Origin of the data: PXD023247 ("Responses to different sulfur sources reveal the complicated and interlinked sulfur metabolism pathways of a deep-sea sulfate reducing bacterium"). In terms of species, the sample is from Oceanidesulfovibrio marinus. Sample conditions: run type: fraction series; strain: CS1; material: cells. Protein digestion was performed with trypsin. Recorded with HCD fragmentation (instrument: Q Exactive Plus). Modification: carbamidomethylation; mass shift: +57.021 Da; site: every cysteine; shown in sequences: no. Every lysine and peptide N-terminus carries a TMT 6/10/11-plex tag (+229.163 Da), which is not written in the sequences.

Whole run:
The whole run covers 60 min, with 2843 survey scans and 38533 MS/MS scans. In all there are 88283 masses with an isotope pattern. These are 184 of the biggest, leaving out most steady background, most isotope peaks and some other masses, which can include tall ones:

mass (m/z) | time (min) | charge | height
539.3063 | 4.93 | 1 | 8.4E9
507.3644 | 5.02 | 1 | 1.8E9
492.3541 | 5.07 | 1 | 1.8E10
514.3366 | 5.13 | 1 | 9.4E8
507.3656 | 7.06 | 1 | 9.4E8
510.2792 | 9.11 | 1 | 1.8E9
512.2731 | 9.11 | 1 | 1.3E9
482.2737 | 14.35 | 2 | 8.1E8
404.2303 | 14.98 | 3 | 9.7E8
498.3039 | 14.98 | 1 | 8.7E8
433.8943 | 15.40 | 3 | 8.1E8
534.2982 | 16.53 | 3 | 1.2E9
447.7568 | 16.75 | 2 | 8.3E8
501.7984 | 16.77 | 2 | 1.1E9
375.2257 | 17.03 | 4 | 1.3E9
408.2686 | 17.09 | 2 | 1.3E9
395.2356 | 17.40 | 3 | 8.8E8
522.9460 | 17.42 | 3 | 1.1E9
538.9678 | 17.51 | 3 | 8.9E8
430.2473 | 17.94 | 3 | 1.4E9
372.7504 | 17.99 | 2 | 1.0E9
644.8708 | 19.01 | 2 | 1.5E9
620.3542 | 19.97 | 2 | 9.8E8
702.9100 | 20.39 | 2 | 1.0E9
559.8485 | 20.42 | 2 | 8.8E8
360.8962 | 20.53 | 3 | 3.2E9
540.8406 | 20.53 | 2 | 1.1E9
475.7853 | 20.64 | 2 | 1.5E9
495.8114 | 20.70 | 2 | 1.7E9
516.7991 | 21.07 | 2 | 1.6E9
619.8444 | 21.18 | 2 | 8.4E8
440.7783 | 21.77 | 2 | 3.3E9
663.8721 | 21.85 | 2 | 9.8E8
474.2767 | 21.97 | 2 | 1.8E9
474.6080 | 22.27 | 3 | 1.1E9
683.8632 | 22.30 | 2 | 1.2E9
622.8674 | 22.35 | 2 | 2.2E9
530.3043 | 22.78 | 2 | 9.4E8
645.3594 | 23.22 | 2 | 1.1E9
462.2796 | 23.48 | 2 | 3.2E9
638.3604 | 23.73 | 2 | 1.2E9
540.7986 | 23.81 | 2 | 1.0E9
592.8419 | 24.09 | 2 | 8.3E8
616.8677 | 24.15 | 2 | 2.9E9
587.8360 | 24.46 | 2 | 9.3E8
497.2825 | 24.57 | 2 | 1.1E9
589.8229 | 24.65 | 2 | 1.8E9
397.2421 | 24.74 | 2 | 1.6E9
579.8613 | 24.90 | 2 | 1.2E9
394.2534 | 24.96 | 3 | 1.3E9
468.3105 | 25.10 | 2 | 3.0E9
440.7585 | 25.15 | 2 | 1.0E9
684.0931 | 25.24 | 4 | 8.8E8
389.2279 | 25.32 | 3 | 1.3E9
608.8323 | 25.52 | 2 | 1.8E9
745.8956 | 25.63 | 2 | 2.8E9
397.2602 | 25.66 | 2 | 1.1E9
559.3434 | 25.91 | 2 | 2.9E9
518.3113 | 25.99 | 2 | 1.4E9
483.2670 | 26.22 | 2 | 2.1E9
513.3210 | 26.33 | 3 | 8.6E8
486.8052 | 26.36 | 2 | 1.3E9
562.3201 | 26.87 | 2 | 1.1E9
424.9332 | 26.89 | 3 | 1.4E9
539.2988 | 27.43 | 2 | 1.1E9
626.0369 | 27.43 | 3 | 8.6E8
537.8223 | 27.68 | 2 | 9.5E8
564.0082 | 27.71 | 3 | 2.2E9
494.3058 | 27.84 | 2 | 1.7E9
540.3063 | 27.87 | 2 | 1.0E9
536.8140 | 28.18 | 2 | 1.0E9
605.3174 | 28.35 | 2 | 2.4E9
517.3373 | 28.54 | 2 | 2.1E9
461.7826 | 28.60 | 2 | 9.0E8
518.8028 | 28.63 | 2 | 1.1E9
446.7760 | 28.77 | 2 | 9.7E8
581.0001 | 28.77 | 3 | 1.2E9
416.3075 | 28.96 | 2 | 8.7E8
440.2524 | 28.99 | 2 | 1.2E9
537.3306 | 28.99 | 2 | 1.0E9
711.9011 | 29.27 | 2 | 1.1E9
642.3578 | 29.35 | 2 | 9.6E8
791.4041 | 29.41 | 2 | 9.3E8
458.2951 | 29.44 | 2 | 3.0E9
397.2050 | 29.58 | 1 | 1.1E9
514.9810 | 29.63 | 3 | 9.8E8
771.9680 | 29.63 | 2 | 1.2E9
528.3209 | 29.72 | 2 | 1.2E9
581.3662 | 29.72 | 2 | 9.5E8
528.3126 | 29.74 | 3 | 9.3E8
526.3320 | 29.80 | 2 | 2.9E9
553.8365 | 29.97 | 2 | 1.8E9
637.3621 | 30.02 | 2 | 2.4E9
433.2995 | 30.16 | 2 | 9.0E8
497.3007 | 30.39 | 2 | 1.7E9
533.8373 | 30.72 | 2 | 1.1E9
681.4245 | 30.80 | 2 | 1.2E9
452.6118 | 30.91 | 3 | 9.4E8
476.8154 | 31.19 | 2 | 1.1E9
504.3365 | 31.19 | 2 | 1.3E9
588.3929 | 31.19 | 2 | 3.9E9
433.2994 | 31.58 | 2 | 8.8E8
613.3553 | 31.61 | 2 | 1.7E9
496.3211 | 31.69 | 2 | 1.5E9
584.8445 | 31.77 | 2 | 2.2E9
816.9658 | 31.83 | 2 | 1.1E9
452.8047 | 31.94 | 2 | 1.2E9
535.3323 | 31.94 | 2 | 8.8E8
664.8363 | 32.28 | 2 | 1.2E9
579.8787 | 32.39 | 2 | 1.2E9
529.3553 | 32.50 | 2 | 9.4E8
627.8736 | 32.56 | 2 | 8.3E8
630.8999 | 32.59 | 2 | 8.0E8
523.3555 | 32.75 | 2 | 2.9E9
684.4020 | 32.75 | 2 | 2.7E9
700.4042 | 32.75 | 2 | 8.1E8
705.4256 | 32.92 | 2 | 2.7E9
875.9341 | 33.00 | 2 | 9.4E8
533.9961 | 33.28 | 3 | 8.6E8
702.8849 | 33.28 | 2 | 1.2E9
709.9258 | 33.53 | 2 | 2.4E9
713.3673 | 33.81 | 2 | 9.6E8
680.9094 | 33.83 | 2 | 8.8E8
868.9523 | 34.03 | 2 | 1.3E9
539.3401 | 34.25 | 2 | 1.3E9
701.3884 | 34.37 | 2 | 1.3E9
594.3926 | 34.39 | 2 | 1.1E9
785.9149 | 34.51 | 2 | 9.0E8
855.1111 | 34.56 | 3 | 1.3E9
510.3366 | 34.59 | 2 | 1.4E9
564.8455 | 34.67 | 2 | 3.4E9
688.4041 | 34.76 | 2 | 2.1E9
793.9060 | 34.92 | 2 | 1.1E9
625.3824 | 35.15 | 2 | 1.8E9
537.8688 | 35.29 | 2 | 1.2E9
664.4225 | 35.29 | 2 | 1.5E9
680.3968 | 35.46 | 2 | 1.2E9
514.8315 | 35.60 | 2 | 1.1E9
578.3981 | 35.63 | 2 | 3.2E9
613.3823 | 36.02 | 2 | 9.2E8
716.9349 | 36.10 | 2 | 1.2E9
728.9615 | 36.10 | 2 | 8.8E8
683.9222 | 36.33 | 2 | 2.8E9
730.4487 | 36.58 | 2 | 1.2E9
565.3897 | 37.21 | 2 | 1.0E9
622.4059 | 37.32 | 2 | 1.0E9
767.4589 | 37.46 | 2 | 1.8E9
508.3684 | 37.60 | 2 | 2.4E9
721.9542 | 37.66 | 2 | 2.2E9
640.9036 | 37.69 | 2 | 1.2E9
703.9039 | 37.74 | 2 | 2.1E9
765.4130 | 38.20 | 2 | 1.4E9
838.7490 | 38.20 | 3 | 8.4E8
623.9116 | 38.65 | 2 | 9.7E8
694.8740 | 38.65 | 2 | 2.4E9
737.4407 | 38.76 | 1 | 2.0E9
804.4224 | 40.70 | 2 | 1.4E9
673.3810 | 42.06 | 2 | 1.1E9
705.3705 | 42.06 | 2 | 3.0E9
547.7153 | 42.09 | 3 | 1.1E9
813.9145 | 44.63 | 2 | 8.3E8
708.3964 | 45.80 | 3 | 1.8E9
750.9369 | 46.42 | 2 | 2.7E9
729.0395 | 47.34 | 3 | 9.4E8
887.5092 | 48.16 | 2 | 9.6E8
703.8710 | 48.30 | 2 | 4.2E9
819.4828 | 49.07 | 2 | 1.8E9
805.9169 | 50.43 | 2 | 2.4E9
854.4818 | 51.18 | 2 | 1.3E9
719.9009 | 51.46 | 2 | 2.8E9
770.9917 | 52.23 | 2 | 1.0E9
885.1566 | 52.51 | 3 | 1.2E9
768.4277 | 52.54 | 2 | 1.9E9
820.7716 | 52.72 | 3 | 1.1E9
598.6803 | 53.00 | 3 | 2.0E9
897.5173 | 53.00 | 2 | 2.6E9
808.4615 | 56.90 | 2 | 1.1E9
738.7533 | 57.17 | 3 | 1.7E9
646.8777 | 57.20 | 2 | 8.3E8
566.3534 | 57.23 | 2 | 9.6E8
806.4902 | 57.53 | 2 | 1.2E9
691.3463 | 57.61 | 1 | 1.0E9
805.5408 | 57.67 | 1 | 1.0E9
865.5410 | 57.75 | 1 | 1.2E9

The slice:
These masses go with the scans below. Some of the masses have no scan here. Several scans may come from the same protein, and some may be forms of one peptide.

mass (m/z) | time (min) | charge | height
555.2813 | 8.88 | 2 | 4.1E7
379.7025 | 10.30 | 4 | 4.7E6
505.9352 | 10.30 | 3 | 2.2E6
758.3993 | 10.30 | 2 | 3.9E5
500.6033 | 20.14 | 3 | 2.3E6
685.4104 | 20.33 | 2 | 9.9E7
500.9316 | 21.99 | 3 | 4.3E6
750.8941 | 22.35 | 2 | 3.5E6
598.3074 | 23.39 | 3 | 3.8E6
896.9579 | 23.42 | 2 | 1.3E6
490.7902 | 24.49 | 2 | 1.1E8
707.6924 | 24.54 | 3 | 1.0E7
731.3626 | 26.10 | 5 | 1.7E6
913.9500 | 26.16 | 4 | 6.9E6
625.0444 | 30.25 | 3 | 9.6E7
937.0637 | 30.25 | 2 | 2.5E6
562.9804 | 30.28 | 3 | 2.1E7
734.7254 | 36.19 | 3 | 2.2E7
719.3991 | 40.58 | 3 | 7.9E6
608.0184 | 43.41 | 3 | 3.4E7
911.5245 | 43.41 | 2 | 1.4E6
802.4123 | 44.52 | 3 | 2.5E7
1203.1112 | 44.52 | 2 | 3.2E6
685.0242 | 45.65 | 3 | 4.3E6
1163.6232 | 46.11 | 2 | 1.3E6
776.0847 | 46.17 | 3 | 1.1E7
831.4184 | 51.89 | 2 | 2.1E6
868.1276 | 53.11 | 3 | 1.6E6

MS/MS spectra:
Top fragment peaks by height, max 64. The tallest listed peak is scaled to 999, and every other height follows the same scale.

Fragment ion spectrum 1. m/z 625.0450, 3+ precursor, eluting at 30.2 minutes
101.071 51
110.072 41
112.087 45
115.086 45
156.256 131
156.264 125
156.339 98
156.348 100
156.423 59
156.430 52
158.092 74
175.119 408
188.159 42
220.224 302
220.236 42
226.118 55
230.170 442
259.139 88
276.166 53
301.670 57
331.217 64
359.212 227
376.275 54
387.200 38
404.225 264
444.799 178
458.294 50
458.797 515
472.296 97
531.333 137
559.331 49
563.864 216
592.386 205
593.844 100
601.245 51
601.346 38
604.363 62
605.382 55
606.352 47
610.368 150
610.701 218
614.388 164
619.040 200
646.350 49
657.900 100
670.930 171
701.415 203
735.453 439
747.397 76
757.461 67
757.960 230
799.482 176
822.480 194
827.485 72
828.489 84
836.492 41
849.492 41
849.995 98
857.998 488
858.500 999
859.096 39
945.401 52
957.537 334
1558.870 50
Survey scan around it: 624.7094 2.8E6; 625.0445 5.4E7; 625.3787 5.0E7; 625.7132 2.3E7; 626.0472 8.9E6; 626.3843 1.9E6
First choice: EISKPLTLEQTR
Conf.: 0.99
From: D-glycero-beta-D-manno-heptose-7-phosphate kinase (rfaE1, A0ABX6NK64)
Fragment ions: 101.071 immonium Q; 112.087 immonium R-NH3; 158.092 y1-NH3+; 175.119 y1+; 230.170 intact tag; 259.139 y2-NH3+; 276.166 y2+; 331.217 a1+; 359.212 b1+; 387.200 y3-NH3+; 404.225 y3+; 458.797 b4++; 472.296 b2+; 531.333 a3+; 559.331 b3+; 563.864 b6++; 605.382 b7-H2O++; 614.388 b7++; 619.040 precursor-H2O+++; 646.350 y5+; 657.900 y9++; 670.930 b8++; 701.415 y10++; 735.453 b9++; 747.397 y6+; 757.960 y11++; 799.482 b10++; 957.537 y8+

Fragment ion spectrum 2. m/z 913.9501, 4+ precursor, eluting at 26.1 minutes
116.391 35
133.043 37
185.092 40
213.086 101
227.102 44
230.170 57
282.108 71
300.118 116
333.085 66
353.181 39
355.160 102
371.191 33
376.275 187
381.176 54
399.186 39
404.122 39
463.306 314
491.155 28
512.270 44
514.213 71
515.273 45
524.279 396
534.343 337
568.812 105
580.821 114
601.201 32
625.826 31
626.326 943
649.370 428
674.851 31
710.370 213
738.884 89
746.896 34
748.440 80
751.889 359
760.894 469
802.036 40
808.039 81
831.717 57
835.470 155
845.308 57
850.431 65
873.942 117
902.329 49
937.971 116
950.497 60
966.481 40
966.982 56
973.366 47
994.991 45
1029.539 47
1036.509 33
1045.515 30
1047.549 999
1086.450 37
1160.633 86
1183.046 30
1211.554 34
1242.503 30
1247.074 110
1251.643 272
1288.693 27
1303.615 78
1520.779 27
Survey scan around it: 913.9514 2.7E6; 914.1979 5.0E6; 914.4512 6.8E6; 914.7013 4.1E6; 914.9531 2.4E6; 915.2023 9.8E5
First choice: ARPTHCALDPATPEQGGTCDGALPDSVDASK
Conf.: 0.99
From: XdhC family protein (DQK91_11385, A0A6P1ZHF5)
Fragment ions: 133.043 immonium C(cam); 185.092 int(DP-CO); 213.086 int(DP); 227.102 int(PE); 230.170 intact tag; 282.108 int(PDS-H2O); 300.118 int(PDS); 333.085 int(CDG); 355.160 int(PEQ); 376.275 y1+; 399.186 int(ATPE); 404.122 int(CDGA); 463.306 y2+; 512.270 b7++; 514.213 int(PDSVD); 515.273 y8-H2O++; 524.279 y8++; 534.343 y3+; 568.812 b8++; 580.821 y9++; 626.326 b9++; 649.370 y4+; 674.851 b10++; 710.370 b11++; 748.440 y5+; 751.889 b12-H2O++; 760.894 b12++; 808.039 b21+++; 831.717 b22+++; 835.470 y6+; 873.942 b14++; 937.971 b15++; 950.497 y7+; 966.481 b16++; 966.982 b16++ isotope; 994.991 b17++; 1029.539 y8-H2O+; 1036.509 b18-H2O++; 1045.515 b18++; 1047.549 y8+; 1160.633 y9+; 1183.046 b20++; 1211.554 b21++; 1247.074 b22++; 1251.643 b9+; 1288.693 y11+; 1303.615 b23++; 1520.779 b12+

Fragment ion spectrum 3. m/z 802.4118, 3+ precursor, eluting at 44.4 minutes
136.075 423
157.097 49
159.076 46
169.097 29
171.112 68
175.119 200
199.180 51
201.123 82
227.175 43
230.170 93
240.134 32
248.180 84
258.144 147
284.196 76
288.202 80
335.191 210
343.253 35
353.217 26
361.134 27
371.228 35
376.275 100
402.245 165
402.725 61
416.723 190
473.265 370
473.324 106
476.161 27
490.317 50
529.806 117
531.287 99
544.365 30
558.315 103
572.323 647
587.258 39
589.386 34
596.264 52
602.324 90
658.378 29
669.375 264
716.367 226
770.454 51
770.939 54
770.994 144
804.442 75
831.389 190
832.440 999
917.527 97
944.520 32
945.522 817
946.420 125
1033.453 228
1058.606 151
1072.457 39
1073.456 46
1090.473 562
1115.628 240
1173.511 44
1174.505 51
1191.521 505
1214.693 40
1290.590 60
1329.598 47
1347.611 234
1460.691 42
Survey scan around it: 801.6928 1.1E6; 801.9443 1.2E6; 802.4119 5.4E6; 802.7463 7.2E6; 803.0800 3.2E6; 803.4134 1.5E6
First choice: LGGDPYLIGVTGSDDNAENLR
Conf.: 0.99
From: D-glycero-beta-D-manno-heptose-7-phosphate kinase (rfaE1, A0ABX6NK64)
Fragment ions: 136.075 immonium Y; 157.097 int(GV); 159.076 int(TG); 171.112 int(IG); 175.119 y1+; 199.180 int(LI-CO); 201.123 int(VT); 227.175 int(LI); 230.170 intact tag; 240.134 int(GVT-H2O); 258.144 int(GVT); 284.196 int(LIG); 288.202 y2+; 343.253 b1+; 361.134 int(TGSD); 371.228 int(IGVT); 402.245 y3+; 531.287 y4+; 572.323 b4+; 587.258 y11-H2O++; 596.264 y11++; 602.324 y5+; 669.375 b5+; 716.367 y6+; 804.442 a6+; 831.389 y7+; 832.440 b6+; 917.527 a7+; 945.522 b7+; 946.420 y8+; 1033.453 y9+; 1058.606 b8+; 1072.457 y10-H2O+; 1073.456 y10-NH3+; 1090.473 y10+; 1115.628 b9+; 1173.511 y11-H2O+; 1174.505 y11-H2O+ isotope; 1191.521 y11+; 1214.693 b10+; 1290.590 y12+; 1329.598 y13-H2O+; 1347.611 y13+; 1460.691 y14+

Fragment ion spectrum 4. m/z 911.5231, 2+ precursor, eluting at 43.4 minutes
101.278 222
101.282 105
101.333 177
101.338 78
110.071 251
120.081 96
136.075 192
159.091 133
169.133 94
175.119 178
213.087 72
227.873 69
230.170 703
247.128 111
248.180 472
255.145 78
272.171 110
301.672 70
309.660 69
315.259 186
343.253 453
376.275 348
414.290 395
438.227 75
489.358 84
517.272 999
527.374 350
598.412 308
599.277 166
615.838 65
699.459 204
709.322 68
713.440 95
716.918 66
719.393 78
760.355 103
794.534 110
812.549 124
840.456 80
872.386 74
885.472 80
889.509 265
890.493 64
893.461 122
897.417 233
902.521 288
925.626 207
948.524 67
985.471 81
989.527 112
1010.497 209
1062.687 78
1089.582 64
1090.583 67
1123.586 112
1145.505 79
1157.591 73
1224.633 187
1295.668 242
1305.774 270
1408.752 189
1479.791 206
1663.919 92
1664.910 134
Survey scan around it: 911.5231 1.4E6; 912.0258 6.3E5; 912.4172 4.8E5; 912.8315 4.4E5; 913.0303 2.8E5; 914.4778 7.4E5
First choice: LALATILHQDGSTPR
Conf.: 0.99
From: XdhC family protein (DQK91_11385, A0A6P1ZHF5)
Fragment ions: 110.071 immonium H; 175.119 y1+; 230.170 intact tag; 255.145 y2-NH3+; 272.171 y2+; 315.259 a1+; 343.253 b1+; 414.290 b2+; 517.272 y5+; 527.374 b3+; 598.412 b4+; 699.459 b5+; 760.355 y7+; 794.534 b6-H2O+; 812.549 b6+; 897.417 y8+; 902.521 precursor-H2O++; 925.626 b7+; 1010.497 y9+; 1062.687 b8+; 1123.586 y10+; 1224.633 y11+; 1295.668 y12+; 1305.774 b10+; 1408.752 y13+; 1479.791 y14+

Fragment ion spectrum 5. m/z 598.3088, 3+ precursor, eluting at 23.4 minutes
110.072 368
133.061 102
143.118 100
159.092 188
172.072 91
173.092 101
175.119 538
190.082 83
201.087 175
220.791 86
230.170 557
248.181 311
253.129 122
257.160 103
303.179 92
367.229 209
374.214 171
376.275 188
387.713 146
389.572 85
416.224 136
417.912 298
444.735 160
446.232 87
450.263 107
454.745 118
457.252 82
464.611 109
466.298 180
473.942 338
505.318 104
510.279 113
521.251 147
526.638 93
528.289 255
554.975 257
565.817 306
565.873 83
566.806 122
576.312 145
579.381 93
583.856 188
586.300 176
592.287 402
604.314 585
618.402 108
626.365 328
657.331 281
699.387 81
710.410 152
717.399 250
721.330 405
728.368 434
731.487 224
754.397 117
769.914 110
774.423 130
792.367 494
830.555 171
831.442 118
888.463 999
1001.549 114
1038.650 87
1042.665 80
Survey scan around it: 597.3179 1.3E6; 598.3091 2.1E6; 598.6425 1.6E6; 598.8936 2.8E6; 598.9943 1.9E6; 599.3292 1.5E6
First choice: SEGTIGGGLAEAM[+15.9949]AQR
Conf.: 0.99
From: XdhC family protein (DQK91_11385, A0A6P1ZHF5)
Fragment ions: 172.072 int(GGG); 175.119 y1+; 230.170 intact tag; 303.179 y2+; 374.214 y3+; 457.252 y4-CH4SO+; 521.251 y4+; 528.289 y5-CH4SO+; 586.300 b4-H2O+; 592.287 y5+; 604.314 b4+; 657.331 y6-CH4SO+; 699.387 b5-H2O+; 717.399 b5+; 721.330 y6+; 728.368 y7-CH4SO+; 774.423 b6+; 792.367 y7+; 831.442 b7+; 888.463 b8+; 1001.549 b9+

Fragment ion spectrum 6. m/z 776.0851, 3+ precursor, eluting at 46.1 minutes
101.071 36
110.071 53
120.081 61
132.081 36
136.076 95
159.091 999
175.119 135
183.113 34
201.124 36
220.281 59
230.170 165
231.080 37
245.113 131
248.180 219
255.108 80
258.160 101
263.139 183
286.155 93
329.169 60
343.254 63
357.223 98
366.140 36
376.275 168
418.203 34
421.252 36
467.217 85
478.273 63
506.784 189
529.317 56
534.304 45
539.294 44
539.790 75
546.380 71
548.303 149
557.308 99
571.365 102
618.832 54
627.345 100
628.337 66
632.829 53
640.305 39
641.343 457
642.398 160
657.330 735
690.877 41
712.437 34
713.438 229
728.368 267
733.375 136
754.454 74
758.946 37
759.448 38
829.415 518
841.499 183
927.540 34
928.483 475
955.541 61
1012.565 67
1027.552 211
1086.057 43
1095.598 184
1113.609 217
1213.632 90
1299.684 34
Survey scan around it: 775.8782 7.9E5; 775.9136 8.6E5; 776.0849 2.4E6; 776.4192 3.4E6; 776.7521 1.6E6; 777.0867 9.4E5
First choice: ILDAAQNGTWVVTAPAAGGER
Conf.: 0.99
From: XdhC family protein (DQK91_11385, A0A6P1ZHF5)
Fragment ions: 101.071 immonium Q; 159.091 immonium W; 175.119 y1+; 183.113 int(VT-H2O); 201.124 int(VT); 230.170 intact tag; 258.160 int(WV-CO); 286.155 int(WV); 329.169 y7++; 343.254 b1+; 418.203 y4+; 571.365 b3+; 640.305 y7-NH3+; 642.398 b4+; 657.330 y7+; 713.438 b5+; 728.368 y8+; 829.415 y9+; 841.499 b6+; 927.540 a7+; 928.483 y10+; 955.541 b7+; 1012.565 b8+; 1027.552 y11+; 1095.598 b9-H2O+; 1113.609 b9+; 1213.632 y12+; 1299.684 b10+

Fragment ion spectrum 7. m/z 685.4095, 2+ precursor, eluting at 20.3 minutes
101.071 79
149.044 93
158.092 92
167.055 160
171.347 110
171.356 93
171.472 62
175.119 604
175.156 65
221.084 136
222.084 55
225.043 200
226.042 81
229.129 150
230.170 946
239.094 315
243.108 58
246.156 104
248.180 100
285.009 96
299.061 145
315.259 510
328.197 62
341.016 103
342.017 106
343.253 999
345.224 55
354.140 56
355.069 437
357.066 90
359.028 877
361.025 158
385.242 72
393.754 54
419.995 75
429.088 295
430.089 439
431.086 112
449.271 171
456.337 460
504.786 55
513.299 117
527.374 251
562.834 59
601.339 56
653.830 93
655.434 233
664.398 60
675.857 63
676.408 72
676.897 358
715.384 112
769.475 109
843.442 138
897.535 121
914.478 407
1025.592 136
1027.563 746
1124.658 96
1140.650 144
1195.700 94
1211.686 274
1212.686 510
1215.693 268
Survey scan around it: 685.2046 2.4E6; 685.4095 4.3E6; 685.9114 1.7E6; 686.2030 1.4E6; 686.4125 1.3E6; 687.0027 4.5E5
First choice: IIAQNQQVAR
Conf.: 0.99
From: D-glycero-beta-D-manno-heptose-7-phosphate kinase (rfaE1, A0ABX6NK64)
Fragment ions: 101.071 immonium Q; 158.092 y1-NH3+; 175.119 y1+; 229.129 y2-NH3+; 230.170 intact tag; 243.108 int(QN); 246.156 y2+; 315.259 a1+; 328.197 y3-NH3+; 343.253 b1+; 345.224 y3+; 456.337 b2+; 527.374 b3+; 601.339 y5+; 655.434 b4+; 676.408 precursor-H2O++; 676.897 precursor-NH3++; 715.384 y6+; 769.475 b5+; 843.442 y7+; 897.535 b6+; 914.478 y8+; 1025.592 b7+; 1027.563 y9+; 1124.658 b8+; 1195.700 b9+

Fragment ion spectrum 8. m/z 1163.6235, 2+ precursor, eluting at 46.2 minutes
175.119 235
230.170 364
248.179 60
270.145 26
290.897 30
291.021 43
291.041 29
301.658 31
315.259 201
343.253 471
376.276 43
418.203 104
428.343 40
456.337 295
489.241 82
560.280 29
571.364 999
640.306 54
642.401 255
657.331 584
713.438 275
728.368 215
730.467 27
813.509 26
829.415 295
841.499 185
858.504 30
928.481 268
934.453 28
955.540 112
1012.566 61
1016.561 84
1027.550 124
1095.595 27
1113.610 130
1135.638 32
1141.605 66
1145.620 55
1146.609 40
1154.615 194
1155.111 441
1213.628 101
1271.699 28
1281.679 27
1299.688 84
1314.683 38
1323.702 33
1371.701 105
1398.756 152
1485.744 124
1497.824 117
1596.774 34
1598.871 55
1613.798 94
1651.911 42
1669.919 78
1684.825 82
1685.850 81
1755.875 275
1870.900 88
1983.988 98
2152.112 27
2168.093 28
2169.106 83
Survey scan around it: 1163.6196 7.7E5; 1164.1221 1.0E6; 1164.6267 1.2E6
The same neutral mass as scan 6, in a different charge state and at about the same time. The peaks in common include that scan's y1+, y4+, y7+, y8+, y9+, y10+, y11+ and y12+.
First choice: ILDAAQNGTWVVTAPAAGGER
Conf.: 0.99
From: XdhC family protein (DQK91_11385, A0A6P1ZHF5)
Fragment ions: 175.119 y1+; 230.170 intact tag; 270.145 int(TAP); 315.259 a1+; 343.253 b1+; 418.203 y4+; 428.343 a2+; 456.337 b2+; 489.241 y5+; 560.280 y6+; 571.364 b3+; 640.306 y7-NH3+; 642.401 b4+; 657.331 y7+; 713.438 b5+; 728.368 y8+; 829.415 y9+; 841.499 b6+; 928.481 y10+; 955.540 b7+; 1012.566 b8+; 1027.550 y11+; 1095.595 b9-H2O+; 1113.610 b9+; 1154.615 precursor-H2O++; 1155.111 precursor-NH3++; 1213.628 y12+; 1271.699 a10+; 1281.679 b10-H2O+; 1299.688 b10+; 1314.683 y13+; 1371.701 y14+; 1398.756 b11+; 1485.744 y15+; 1497.824 b12+; 1596.774 y16-NH3+; 1598.871 b13+; 1613.798 y16+; 1651.911 b14-H2O+; 1669.919 b14+; 1684.825 y17+; 1755.875 y18+; 1870.900 y19+; 1983.988 y20+; 2152.112 b20+

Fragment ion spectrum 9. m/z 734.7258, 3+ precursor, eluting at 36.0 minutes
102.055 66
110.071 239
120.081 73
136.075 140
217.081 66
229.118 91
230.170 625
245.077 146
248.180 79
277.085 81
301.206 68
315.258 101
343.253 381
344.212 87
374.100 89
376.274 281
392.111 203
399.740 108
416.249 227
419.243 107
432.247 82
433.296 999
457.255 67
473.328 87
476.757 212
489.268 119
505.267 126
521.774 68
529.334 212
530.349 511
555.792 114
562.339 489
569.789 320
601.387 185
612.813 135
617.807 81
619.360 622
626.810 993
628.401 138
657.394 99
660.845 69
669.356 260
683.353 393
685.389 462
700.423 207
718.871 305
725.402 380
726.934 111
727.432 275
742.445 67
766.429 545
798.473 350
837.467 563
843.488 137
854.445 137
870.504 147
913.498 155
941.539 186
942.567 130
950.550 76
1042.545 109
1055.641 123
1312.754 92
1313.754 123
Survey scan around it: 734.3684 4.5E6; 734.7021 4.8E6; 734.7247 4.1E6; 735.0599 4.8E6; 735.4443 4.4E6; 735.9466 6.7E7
First choice: LPPYHDGENIAFGEGK
Conf.: 0.99
From: Aryl sulfotransferase (E8L03_13135, A0ABX6NJB9)
Fragment ions: 102.055 immonium E; 110.071 immonium H; 120.081 immonium F; 136.075 immonium Y; 230.170 intact tag; 315.258 a1+; 343.253 b1+; 376.274 y1+; 419.243 b5++; 433.296 y2+; 476.757 b6++; 505.267 b7++; 562.339 y3+; 569.789 b8++; 617.807 b9-H2O++; 619.360 y4+; 626.810 b9++; 683.353 b10++; 700.423 b4+; 718.871 b11++; 766.429 y5+; 950.550 y7+
Another precursor seems to contribute: AMGPVIDEM[+15.9949]ASEYEGK (3+, m/z 734.37): 432.247 b2+; 489.268 b3+; 685.389 b5+; 725.402 y4+; 798.473 b6+; 854.445 y5+; 913.498 b7+; 1042.545 b8+

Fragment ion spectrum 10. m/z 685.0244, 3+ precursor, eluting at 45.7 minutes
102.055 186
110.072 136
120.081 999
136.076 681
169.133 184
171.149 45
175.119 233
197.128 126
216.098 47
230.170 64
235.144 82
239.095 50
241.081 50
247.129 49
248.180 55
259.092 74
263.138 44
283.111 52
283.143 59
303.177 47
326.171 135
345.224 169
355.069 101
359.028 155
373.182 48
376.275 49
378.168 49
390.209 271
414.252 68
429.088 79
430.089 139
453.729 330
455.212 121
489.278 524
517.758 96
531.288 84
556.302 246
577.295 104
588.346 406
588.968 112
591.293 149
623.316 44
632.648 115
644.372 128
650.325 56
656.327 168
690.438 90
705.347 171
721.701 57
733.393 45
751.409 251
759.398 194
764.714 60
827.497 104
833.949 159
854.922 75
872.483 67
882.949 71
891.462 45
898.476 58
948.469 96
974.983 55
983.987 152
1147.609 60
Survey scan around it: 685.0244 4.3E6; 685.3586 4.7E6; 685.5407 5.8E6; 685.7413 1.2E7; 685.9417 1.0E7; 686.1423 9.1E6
First choice: REFEDAGFIDLADVAR
Conf.: 0.99
From: 3'-5' exonuclease domain-containing protein 2 (DQK91_07355, A0A6P1ZJN1)
Fragment ions: 102.055 immonium E; 120.081 immonium F; 175.119 y1+; 230.170 intact tag; 345.224 y3+; 453.729 b5++; 517.758 b7++; 531.288 y5+; 591.293 b8++; 644.372 y6+; 705.347 b10++; 759.398 y7+; 854.922 b13++; 872.483 y8+; 1147.609 y11+

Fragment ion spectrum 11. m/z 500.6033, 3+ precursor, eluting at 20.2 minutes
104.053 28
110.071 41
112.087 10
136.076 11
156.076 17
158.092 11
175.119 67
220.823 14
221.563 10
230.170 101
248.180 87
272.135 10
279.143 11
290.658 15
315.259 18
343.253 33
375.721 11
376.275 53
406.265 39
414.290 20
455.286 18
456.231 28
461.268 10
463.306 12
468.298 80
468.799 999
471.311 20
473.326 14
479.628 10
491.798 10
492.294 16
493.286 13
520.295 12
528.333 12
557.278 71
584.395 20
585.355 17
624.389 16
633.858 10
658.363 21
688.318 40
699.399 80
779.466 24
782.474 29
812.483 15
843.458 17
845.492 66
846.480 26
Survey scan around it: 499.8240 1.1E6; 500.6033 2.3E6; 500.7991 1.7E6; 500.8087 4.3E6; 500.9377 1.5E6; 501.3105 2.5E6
First choice: LANGNIMTGSHR
Conf.: 0.99
From: Aryl sulfotransferase (E8L03_13135, A0ABX6NJB9)
Fragment ions: 104.053 immonium M; 110.071 immonium H; 112.087 immonium R-NH3; 158.092 y1-NH3+; 175.119 y1+; 230.170 intact tag; 279.143 y5++; 315.259 a1+; 343.253 b1+; 414.290 b2+; 456.231 y4+; 528.333 b3+; 557.278 y5+; 585.355 b4+; 688.318 y6+; 699.399 b5+; 812.483 b6+

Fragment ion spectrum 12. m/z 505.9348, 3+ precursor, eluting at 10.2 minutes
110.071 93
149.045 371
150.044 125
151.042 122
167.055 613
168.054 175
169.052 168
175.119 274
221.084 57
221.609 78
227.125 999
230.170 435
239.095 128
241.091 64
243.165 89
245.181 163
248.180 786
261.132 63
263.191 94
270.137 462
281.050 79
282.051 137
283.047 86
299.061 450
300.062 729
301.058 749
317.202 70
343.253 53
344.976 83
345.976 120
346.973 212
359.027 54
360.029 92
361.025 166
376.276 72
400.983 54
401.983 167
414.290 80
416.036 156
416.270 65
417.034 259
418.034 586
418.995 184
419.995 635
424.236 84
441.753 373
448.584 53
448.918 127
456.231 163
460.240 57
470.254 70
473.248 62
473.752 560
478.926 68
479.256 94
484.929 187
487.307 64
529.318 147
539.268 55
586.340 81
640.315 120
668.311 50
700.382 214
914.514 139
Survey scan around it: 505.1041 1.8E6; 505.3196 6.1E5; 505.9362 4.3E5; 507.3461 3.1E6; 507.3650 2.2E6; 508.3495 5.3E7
Against scan 11, this peptide measures about 15.99 Da heavier. The peaks in common include that scan's b1+, b2+, y1+ and y4+.
First choice: LANGNIM[+15.9949]TGSHR
Conf.: 0.90
From: Aryl sulfotransferase (E8L03_13135, A0ABX6NJB9)
Fragment ions: 110.071 immonium H; 175.119 y1+; 230.170 intact tag; 270.137 y5-H2O++; 343.253 b1+; 414.290 b2+; 456.231 y4+; 539.268 y5-H2O+; 640.315 y6-CH4SO+

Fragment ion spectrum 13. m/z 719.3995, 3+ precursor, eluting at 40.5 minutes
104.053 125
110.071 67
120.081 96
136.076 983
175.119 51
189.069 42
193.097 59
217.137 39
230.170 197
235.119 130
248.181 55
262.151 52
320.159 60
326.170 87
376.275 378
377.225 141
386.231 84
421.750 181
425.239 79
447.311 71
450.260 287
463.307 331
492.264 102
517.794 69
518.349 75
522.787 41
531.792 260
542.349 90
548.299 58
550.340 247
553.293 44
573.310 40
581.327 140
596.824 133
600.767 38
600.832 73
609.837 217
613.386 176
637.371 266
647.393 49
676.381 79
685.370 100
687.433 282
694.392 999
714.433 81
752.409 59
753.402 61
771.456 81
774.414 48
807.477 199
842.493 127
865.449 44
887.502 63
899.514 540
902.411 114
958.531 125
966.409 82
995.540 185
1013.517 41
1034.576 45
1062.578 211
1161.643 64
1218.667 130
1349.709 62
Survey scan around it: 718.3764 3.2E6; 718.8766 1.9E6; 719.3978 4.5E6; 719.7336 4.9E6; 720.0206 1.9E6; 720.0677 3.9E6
First choice: QALATGAGYVGMIGSSSK
Conf.: 0.99
From: XdhC family protein (DQK91_11385, A0A6P1ZHF5)
Fragment ions: 104.053 immonium M; 136.076 immonium Y; 189.069 int(GM); 230.170 intact tag; 320.159 int(GYV); 376.275 y1+; 463.307 y2+; 542.349 b3+; 550.340 y3+; 613.386 b4+; 637.371 y4+; 676.381 y5-H2O+; 694.392 y5+; 714.433 b5+; 771.456 b6+; 807.477 y6+; 842.493 b7+; 899.514 b8+; 995.540 y8+; 1034.576 a9+; 1062.578 b9+; 1161.643 b10+; 1218.667 b11+; 1349.709 b12+

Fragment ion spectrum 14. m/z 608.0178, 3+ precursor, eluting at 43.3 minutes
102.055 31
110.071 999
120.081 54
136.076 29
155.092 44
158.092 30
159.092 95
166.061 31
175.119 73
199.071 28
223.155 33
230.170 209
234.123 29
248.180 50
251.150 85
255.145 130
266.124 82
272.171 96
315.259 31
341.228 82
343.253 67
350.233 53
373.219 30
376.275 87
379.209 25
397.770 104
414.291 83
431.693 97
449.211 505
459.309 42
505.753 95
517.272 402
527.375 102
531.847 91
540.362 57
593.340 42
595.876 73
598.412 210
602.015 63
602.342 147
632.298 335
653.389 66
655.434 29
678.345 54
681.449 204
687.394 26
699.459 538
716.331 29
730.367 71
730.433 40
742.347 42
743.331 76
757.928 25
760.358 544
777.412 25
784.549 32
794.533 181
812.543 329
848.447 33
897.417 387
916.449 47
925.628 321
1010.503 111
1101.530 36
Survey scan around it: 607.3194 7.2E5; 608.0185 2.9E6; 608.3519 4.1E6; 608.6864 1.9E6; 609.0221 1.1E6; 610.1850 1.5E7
Same neutral mass as scan 4, in a different charge state and at about the same time. Recurring here: scan 4's b6+, b7+, y1+, y2+, y5+, y7+, y8+ and y9+.
First choice: LALATILHQDGSTPR
Conf.: 0.99
From: XdhC family protein (DQK91_11385, A0A6P1ZHF5)
Fragment ions: 110.071 immonium H; 158.092 y1-NH3+; 175.119 y1+; 223.155 int(LH-CO); 230.170 intact tag; 251.150 int(LH); 255.145 y2-NH3+; 266.124 int(HQ); 272.171 y2+; 315.259 a1+; 343.253 b1+; 373.219 y3+; 379.209 int(LHQ); 414.291 b2+; 449.211 y8++; 505.753 y9++; 517.272 y5+; 527.375 b3+; 531.847 b8++; 595.876 b9++; 598.412 b4+; 602.015 precursor-H2O+++; 602.342 precursor-NH3+++; 632.298 y6+; 653.389 b10++; 681.449 b5-H2O+; 699.459 b5+; 742.347 y7-H2O+; 743.331 y7-NH3+; 760.358 y7+; 784.549 a6+; 794.533 b6-H2O+; 812.543 b6+; 897.417 y8+; 925.628 b7+; 1010.503 y9+

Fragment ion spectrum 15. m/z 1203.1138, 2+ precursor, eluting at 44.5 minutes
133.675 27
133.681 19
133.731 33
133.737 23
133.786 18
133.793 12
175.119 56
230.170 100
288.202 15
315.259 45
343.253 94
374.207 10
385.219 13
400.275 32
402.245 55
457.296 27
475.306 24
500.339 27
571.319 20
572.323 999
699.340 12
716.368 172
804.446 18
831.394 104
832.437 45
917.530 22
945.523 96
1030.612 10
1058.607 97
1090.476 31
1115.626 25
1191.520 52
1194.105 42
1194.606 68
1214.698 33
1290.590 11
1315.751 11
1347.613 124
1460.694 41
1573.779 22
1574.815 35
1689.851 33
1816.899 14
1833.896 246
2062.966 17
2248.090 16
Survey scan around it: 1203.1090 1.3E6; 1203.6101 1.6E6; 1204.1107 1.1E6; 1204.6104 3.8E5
Same neutral mass as scan 3, at another charge and at about the same time. The peaks in common include scan 3's y3+, y6+, y7+, y10+, y11+, y12+, y13+ and y14+.
First choice: LGGDPYLIGVTGSDDNAENLR
Conf.: 0.99
From: D-glycero-beta-D-manno-heptose-7-phosphate kinase (rfaE1, A0ABX6NK64)
Fragment ions: 175.119 y1+; 230.170 intact tag; 288.202 y2+; 315.259 a1+; 343.253 b1+; 374.207 int(PYL); 385.219 y3-NH3+; 400.275 b2+; 402.245 y3+; 457.296 b3+; 572.323 b4+; 699.340 y6-NH3+; 716.368 y6+; 804.446 a6+; 831.394 y7+; 832.437 b6+; 917.530 a7+; 945.523 b7+; 1030.612 a8+; 1058.607 b8+; 1090.476 y10+; 1115.626 b9+; 1191.520 y11+; 1194.105 precursor-H2O++; 1194.606 precursor-NH3++; 1214.698 b10+; 1290.590 y12+; 1315.751 b11+; 1347.613 y13+; 1460.694 y14+; 1573.779 y15+; 1574.815 b14+; 1689.851 b15+; 1833.896 y17+; 2062.966 y20+

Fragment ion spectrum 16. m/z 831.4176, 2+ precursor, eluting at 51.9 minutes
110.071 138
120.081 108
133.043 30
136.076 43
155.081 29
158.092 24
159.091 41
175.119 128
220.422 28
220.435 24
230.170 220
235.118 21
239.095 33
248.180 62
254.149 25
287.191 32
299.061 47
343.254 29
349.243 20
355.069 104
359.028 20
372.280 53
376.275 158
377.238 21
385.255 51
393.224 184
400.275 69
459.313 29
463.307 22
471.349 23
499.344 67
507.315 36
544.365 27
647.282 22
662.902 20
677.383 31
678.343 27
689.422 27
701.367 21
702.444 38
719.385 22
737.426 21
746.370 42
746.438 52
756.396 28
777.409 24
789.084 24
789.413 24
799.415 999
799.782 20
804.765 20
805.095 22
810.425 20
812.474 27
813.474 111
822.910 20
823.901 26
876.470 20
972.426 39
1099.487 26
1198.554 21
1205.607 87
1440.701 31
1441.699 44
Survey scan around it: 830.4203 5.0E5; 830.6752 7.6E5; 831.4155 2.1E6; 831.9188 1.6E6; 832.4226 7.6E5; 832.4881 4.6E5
First choice: GLVTM[+15.9949]EFMDAFR
Conf.: 0.95
From: D-glycero-beta-D-manno-heptose-7-phosphate kinase (rfaE1, A0ABX6NK64)
Fragment ions: 120.081 immonium F; 158.092 y1-NH3+; 175.119 y1+; 230.170 intact tag; 287.191 b1+; 372.280 a2+; 393.224 y3+; 400.275 b2+; 471.349 a3+; 499.344 b3+; 799.415 precursor-CH4SO++; 812.474 b6-CH4SO+; 876.470 b6+; 1099.487 y9-CH4SO+; 1198.554 y10-CH4SO+; 1205.607 b9-CH4SO+

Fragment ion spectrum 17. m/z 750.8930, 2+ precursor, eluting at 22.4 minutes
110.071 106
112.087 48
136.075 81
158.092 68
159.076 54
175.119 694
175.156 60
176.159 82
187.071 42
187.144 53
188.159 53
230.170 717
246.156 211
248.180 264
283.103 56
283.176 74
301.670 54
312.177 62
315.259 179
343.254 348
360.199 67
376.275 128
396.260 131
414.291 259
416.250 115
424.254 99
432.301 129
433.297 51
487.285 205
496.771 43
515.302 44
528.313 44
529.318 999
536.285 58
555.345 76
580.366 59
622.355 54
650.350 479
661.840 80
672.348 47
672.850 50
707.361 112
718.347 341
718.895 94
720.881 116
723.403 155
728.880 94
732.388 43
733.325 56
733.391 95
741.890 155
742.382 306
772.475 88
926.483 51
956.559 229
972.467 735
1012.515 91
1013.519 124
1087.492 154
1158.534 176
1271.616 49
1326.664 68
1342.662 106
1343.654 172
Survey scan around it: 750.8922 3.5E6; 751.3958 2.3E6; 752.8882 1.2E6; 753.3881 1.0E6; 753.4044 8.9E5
First choice: LAN[+0.9840]GNIMTGSHR
Conf.: 0.50
From: Aryl sulfotransferase (E8L03_13135, A0ABX6NJB9), if the peptide is right
Fragment ions: 110.071 immonium H; 112.087 immonium R-NH3; 158.092 y1-NH3+; 159.076 int(TG); 175.119 y1+; 187.071 int(AN[+0.9840]); 230.170 intact tag; 312.177 y2+; 315.259 a1+; 343.254 b1+; 414.291 b2+; 529.318 b3+; 741.890 precursor-H2O++; 742.382 precursor-NH3++; 972.467 y9+; 1087.492 y10+; 1158.534 y11+; 1326.664 b11+

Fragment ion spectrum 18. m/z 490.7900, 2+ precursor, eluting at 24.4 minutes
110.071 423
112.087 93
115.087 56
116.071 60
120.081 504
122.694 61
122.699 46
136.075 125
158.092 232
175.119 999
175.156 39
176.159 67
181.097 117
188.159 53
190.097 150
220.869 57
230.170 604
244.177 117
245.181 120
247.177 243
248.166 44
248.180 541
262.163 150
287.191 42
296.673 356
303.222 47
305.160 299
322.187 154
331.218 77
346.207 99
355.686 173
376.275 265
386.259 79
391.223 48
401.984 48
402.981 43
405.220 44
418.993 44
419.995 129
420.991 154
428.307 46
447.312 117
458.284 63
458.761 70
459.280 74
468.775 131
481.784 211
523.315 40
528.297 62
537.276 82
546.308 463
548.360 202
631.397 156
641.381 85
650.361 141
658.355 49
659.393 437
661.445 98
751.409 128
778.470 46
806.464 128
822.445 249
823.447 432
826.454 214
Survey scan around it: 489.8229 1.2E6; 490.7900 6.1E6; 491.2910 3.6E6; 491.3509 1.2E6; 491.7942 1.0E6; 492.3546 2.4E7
First choice: TGASIFR
Conf.: 0.95
From: D-glycero-beta-D-manno-heptose-7-phosphate kinase (rfaE1, A0ABX6NK64)
Fragment ions: 112.087 immonium R-NH3; 120.081 immonium F; 158.092 y1-NH3+; 175.119 y1+; 230.170 intact tag; 303.222 a1+; 305.160 y2-NH3+; 322.187 y2+; 331.218 b1+; 459.280 b3+; 481.784 precursor-H2O++; 528.297 b4-H2O+; 546.308 b4+; 631.397 a5+; 641.381 b5-H2O+; 650.361 y6+; 659.393 b5+; 778.470 a6+; 806.464 b6+

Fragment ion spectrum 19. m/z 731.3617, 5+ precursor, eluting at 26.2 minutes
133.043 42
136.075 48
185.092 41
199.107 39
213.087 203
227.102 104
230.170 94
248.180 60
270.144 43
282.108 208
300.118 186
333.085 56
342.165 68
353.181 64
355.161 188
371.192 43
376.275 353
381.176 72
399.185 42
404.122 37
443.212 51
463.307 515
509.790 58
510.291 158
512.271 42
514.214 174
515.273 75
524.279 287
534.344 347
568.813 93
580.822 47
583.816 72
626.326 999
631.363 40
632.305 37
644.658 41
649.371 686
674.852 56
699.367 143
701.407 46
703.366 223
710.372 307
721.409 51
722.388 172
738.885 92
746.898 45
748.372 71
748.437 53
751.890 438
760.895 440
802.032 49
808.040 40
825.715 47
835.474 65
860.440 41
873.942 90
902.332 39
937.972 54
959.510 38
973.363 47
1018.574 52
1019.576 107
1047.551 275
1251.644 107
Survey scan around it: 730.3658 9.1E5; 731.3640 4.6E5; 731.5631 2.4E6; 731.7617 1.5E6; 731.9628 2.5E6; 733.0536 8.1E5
Same neutral mass as scan 2, at another charge and at about the same time. The peaks in common include that scan's y2+, y3+, y4+, y5+, y6+, y8+, y8++ and y9++.
First choice: ARPTHCALDPATPEQGGTCDGALPDSVDASK
Conf.: 0.99
From: XdhC family protein (DQK91_11385, A0A6P1ZHF5)
Fragment ions: 133.043 immonium C(cam); 185.092 int(DP-CO); 199.107 int(PT); 213.087 int(DP); 227.102 int(PE); 230.170 intact tag; 270.144 int(PAT); 282.108 int(PDS-H2O); 300.118 int(PDS); 333.085 int(CDG); 355.161 int(PEQ); 376.275 y1+; 399.185 int(ATPE); 404.122 int(CDGA); 463.307 y2+; 512.271 b7++; 514.214 int(PDSVD); 515.273 y8-H2O++; 524.279 y8++; 534.344 y3+; 568.813 b8++; 580.822 y9++; 626.326 b9++; 631.363 y4-H2O+; 644.658 b16+++; 649.371 y4+; 674.852 b10++; 710.372 b11++; 748.437 y5+; 751.890 b12-H2O++; 760.895 b12++; 808.040 b21+++; 835.474 y6+; 873.942 b14++; 937.972 b15++; 1047.551 y8+; 1251.644 b9+

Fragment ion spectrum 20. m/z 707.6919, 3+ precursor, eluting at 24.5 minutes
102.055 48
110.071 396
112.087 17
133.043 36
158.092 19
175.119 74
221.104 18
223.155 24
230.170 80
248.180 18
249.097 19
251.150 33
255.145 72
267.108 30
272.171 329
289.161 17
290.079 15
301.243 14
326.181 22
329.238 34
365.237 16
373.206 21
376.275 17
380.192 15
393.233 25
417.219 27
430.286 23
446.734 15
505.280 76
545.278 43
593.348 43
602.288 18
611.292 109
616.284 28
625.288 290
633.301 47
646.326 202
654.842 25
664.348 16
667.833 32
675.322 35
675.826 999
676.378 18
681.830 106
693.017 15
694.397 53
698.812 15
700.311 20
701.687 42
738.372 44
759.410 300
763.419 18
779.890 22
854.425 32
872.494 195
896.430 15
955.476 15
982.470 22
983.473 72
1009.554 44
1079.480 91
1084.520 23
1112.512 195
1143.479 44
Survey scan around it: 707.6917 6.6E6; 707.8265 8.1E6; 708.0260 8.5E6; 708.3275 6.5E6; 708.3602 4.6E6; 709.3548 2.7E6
First choice: VTYTCEEHLITQQNR
Conf.: 0.99
From: Aryl sulfotransferase (E8L03_13135, A0ABX6NJB9)
Fragment ions: 102.055 immonium E; 110.071 immonium H; 112.087 immonium R-NH3; 133.043 immonium C(cam); 158.092 y1-NH3+; 175.119 y1+; 223.155 int(HL-CO); 230.170 intact tag; 249.097 int(EH-H2O); 251.150 int(HL); 267.108 int(EH); 289.161 y2+; 290.079 int(CE); 301.243 a1+; 329.238 b1+; 380.192 int(EHL); 417.219 y3+; 430.286 b2+; 505.280 y8++; 545.278 y4+; 593.348 b3+; 616.284 b8-H2O++; 625.288 b8++; 646.326 y5+; 681.830 b9++; 694.397 b4+; 701.687 precursor-H2O+++; 738.372 b10++; 759.410 y6+; 779.890 b11-H2O++; 854.425 b5+; 872.494 y7+; 955.476 a6+; 983.473 b6+; 1009.554 y8+; 1084.520 a7+; 1112.512 b7+

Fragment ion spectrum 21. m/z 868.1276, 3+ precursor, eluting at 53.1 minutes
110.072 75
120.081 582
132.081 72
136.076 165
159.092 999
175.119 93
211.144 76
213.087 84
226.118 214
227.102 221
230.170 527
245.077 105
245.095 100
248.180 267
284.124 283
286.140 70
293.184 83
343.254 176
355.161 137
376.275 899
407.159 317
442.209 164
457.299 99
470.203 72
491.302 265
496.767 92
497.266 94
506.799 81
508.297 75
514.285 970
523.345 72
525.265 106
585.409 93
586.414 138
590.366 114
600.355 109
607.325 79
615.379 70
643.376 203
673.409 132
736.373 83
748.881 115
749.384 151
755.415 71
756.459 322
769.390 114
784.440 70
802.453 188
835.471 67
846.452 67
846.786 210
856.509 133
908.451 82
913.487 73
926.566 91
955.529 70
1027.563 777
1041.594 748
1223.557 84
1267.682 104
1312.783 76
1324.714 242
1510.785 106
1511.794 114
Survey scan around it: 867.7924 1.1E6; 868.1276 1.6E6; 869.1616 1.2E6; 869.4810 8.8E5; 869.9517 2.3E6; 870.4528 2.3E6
First choice: LNWILGDPEGWPQEM[+15.9949]VDK via the M+1 peak
Conf.: 0.85
From: Aryl sulfotransferase (E8L03_13135, A0ABX6NJB9)
Fragment ions: 159.092 immonium W; 230.170 intact tag; 284.124 int(PEG); 286.140 int(LGD); 343.254 b1+; 355.161 int(PQE); 376.275 y1+; 457.299 b2+; 470.203 int(PEGW); 491.302 y2+; 590.366 y3+; 615.379 a3+; 643.376 b3+; 673.409 y4-CH4SO+; 756.459 b4+; 802.453 y5-CH4SO+; 846.452 precursor-CH4SO+++; 846.786 precursor-CH4SO+++ isotope; 926.566 b6+; 1027.563 y7-CH4SO+; 1041.594 b7+; 1267.682 b9+; 1324.714 b10+; 1510.785 b11+; 1511.794 b11+ isotope

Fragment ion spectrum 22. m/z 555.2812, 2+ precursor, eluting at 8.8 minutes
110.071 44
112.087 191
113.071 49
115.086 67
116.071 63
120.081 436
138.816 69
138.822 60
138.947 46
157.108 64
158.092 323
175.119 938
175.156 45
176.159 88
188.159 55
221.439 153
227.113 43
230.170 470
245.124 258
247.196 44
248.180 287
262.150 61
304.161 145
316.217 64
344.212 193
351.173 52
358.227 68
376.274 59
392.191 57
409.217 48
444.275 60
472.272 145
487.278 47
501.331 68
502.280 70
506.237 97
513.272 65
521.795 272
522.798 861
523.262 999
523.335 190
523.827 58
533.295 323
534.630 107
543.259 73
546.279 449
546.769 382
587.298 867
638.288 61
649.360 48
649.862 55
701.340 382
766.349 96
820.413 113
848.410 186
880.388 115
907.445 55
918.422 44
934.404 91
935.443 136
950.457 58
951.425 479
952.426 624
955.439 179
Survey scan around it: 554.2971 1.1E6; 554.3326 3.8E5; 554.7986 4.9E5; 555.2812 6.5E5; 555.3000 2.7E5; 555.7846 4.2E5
First choice: NQDNFSR
Conf.: 0.99
From: Aryl sulfotransferase (E8L03_13135, A0ABX6NJB9)
Fragment ions: 112.087 immonium R-NH3; 120.081 immonium F; 157.108 y1-H2O+; 158.092 y1-NH3+; 175.119 y1+; 230.170 intact tag; 245.124 y2-NH3+; 262.150 y2+; 316.217 a1+; 344.212 b1+; 392.191 y3-NH3+; 409.217 y3+; 444.275 a2+; 472.272 b2+; 506.237 y4-NH3+; 523.262 y4+; 546.279 precursor-H2O++; 546.769 precursor-NH3++; 587.298 b3+; 638.288 y5+; 701.340 b4+; 766.349 y6+; 820.413 a5+; 848.410 b5+; 907.445 a6+; 918.422 b6-NH3+; 935.443 b6+

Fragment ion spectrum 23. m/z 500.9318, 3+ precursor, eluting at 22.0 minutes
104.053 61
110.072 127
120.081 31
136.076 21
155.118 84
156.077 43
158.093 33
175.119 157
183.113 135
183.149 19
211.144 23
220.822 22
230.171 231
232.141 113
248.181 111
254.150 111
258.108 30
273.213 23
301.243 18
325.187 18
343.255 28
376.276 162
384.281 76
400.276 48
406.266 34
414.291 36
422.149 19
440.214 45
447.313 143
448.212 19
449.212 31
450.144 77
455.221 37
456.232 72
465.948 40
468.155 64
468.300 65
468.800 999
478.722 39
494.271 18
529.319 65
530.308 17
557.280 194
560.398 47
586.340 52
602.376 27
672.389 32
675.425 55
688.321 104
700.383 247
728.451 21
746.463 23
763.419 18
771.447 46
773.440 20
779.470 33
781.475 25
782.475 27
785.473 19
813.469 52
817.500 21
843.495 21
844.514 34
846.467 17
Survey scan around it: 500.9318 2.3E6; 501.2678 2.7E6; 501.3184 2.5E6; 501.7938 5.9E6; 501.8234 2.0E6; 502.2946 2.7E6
Relative to scan 11, this peptide measures about 0.99 Da heavier. Shared peaks include scan 11's b1+, b2+, y1+, y4+, y5+ and y6+. Moved by the same mass: that scan's b3+ to 529.319, b4+ to 586.340, b5+ to 700.383, b6+ to 813.469.
First choice: LAN[+0.9840]GNIMTGSHR
Conf.: 0.99
From: Aryl sulfotransferase (E8L03_13135, A0ABX6NJB9)
Fragment ions: 104.053 immonium M; 110.072 immonium H; 158.093 y1-NH3+; 175.119 y1+; 230.171 intact tag; 343.255 b1+; 414.291 b2+; 456.232 y4+; 529.319 b3+; 557.280 y5+; 586.340 b4+; 672.389 a5+; 688.321 y6+; 700.383 b5+; 785.473 a6+; 813.469 b6+

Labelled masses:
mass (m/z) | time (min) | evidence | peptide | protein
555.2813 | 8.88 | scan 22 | NQDNFSR | Aryl sulfotransferase (A0ABX6NJB9)
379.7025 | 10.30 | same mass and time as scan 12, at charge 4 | LANGNIM[+15.9949]TGSHR | Aryl sulfotransferase (A0ABX6NJB9)
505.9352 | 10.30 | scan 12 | LANGNIM[+15.9949]TGSHR | Aryl sulfotransferase (A0ABX6NJB9)
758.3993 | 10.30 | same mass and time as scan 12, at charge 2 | LANGNIM[+15.9949]TGSHR | Aryl sulfotransferase (A0ABX6NJB9)
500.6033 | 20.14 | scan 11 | LANGNIMTGSHR | Aryl sulfotransferase (A0ABX6NJB9)
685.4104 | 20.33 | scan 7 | IIAQNQQVAR | rfaE1
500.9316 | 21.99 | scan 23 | LAN[+0.9840]GNIMTGSHR | Aryl sulfotransferase (A0ABX6NJB9)
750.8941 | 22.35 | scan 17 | LAN[+0.9840]GNIMTGSHR (only a guess) | Aryl sulfotransferase (A0ABX6NJB9), if the peptide is right
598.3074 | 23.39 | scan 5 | SEGTIGGGLAEAM[+15.9949]AQR | XdhC family protein (A0A6P1ZHF5)
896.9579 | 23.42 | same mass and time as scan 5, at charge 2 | SEGTIGGGLAEAM[+15.9949]AQR | XdhC family protein (A0A6P1ZHF5)
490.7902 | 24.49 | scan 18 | TGASIFR | rfaE1
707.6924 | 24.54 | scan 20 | VTYTCEEHLITQQNR | Aryl sulfotransferase (A0ABX6NJB9)
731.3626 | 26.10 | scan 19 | ARPTHCALDPATPEQGGTCDGALPDSVDASK | XdhC family protein (A0A6P1ZHF5)
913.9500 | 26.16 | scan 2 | ARPTHCALDPATPEQGGTCDGALPDSVDASK | XdhC family protein (A0A6P1ZHF5)
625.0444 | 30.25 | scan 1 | EISKPLTLEQTR | rfaE1
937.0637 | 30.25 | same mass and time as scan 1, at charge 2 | EISKPLTLEQTR | rfaE1
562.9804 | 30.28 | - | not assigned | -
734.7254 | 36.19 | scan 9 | LPPYHDGENIAFGEGK | Aryl sulfotransferase (A0ABX6NJB9)
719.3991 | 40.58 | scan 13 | QALATGAGYVGMIGSSSK | XdhC family protein (A0A6P1ZHF5)
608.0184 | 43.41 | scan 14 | LALATILHQDGSTPR | XdhC family protein (A0A6P1ZHF5)
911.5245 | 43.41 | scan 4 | LALATILHQDGSTPR | XdhC family protein (A0A6P1ZHF5)
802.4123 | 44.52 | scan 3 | LGGDPYLIGVTGSDDNAENLR | rfaE1
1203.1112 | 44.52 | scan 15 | LGGDPYLIGVTGSDDNAENLR | rfaE1
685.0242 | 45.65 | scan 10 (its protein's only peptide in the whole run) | REFEDAGFIDLADVAR | 3'-5' exonuclease domain-containing protein 2 (A0A6P1ZJN1) (rests on one peptide)
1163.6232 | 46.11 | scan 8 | ILDAAQNGTWVVTAPAAGGER | XdhC family protein (A0A6P1ZHF5)
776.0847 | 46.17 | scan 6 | ILDAAQNGTWVVTAPAAGGER | XdhC family protein (A0A6P1ZHF5)
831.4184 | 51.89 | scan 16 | GLVTM[+15.9949]EFMDAFR | rfaE1
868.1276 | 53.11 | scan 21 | LNWILGDPEGWPQEM[+15.9949]VDK via the M+1 peak | Aryl sulfotransferase (A0ABX6NJB9)

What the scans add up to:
- Scans 1, 3, 7, 15, 16 and 18: 5 peptides of D-glycero-beta-D-manno-heptose-7-phosphate kinase (rfaE1, A0ABX6NK64). These scans cover residues 73-93, 119-128, 132-143, 167-178 and 233-239 of its 350 residues.
- Scans 2, 4, 5, 6, 8, 13, 14 and 19: 5 peptides of XdhC family protein (DQK91_11385, A0A6P1ZHF5). These scans cover residues 38-52, 66-81, 159-210 and 308-325 of its 378 residues.
- Scans 9, 11, 12, 20, 21, 22 and 23: 5 peptides of Aryl sulfotransferase (E8L03_13135, A0ABX6NJB9). These scans cover residues 5-19, 178-189, 317-334, 382-388 and 490-505 of its 626 residues. Scan 17 may belong here too.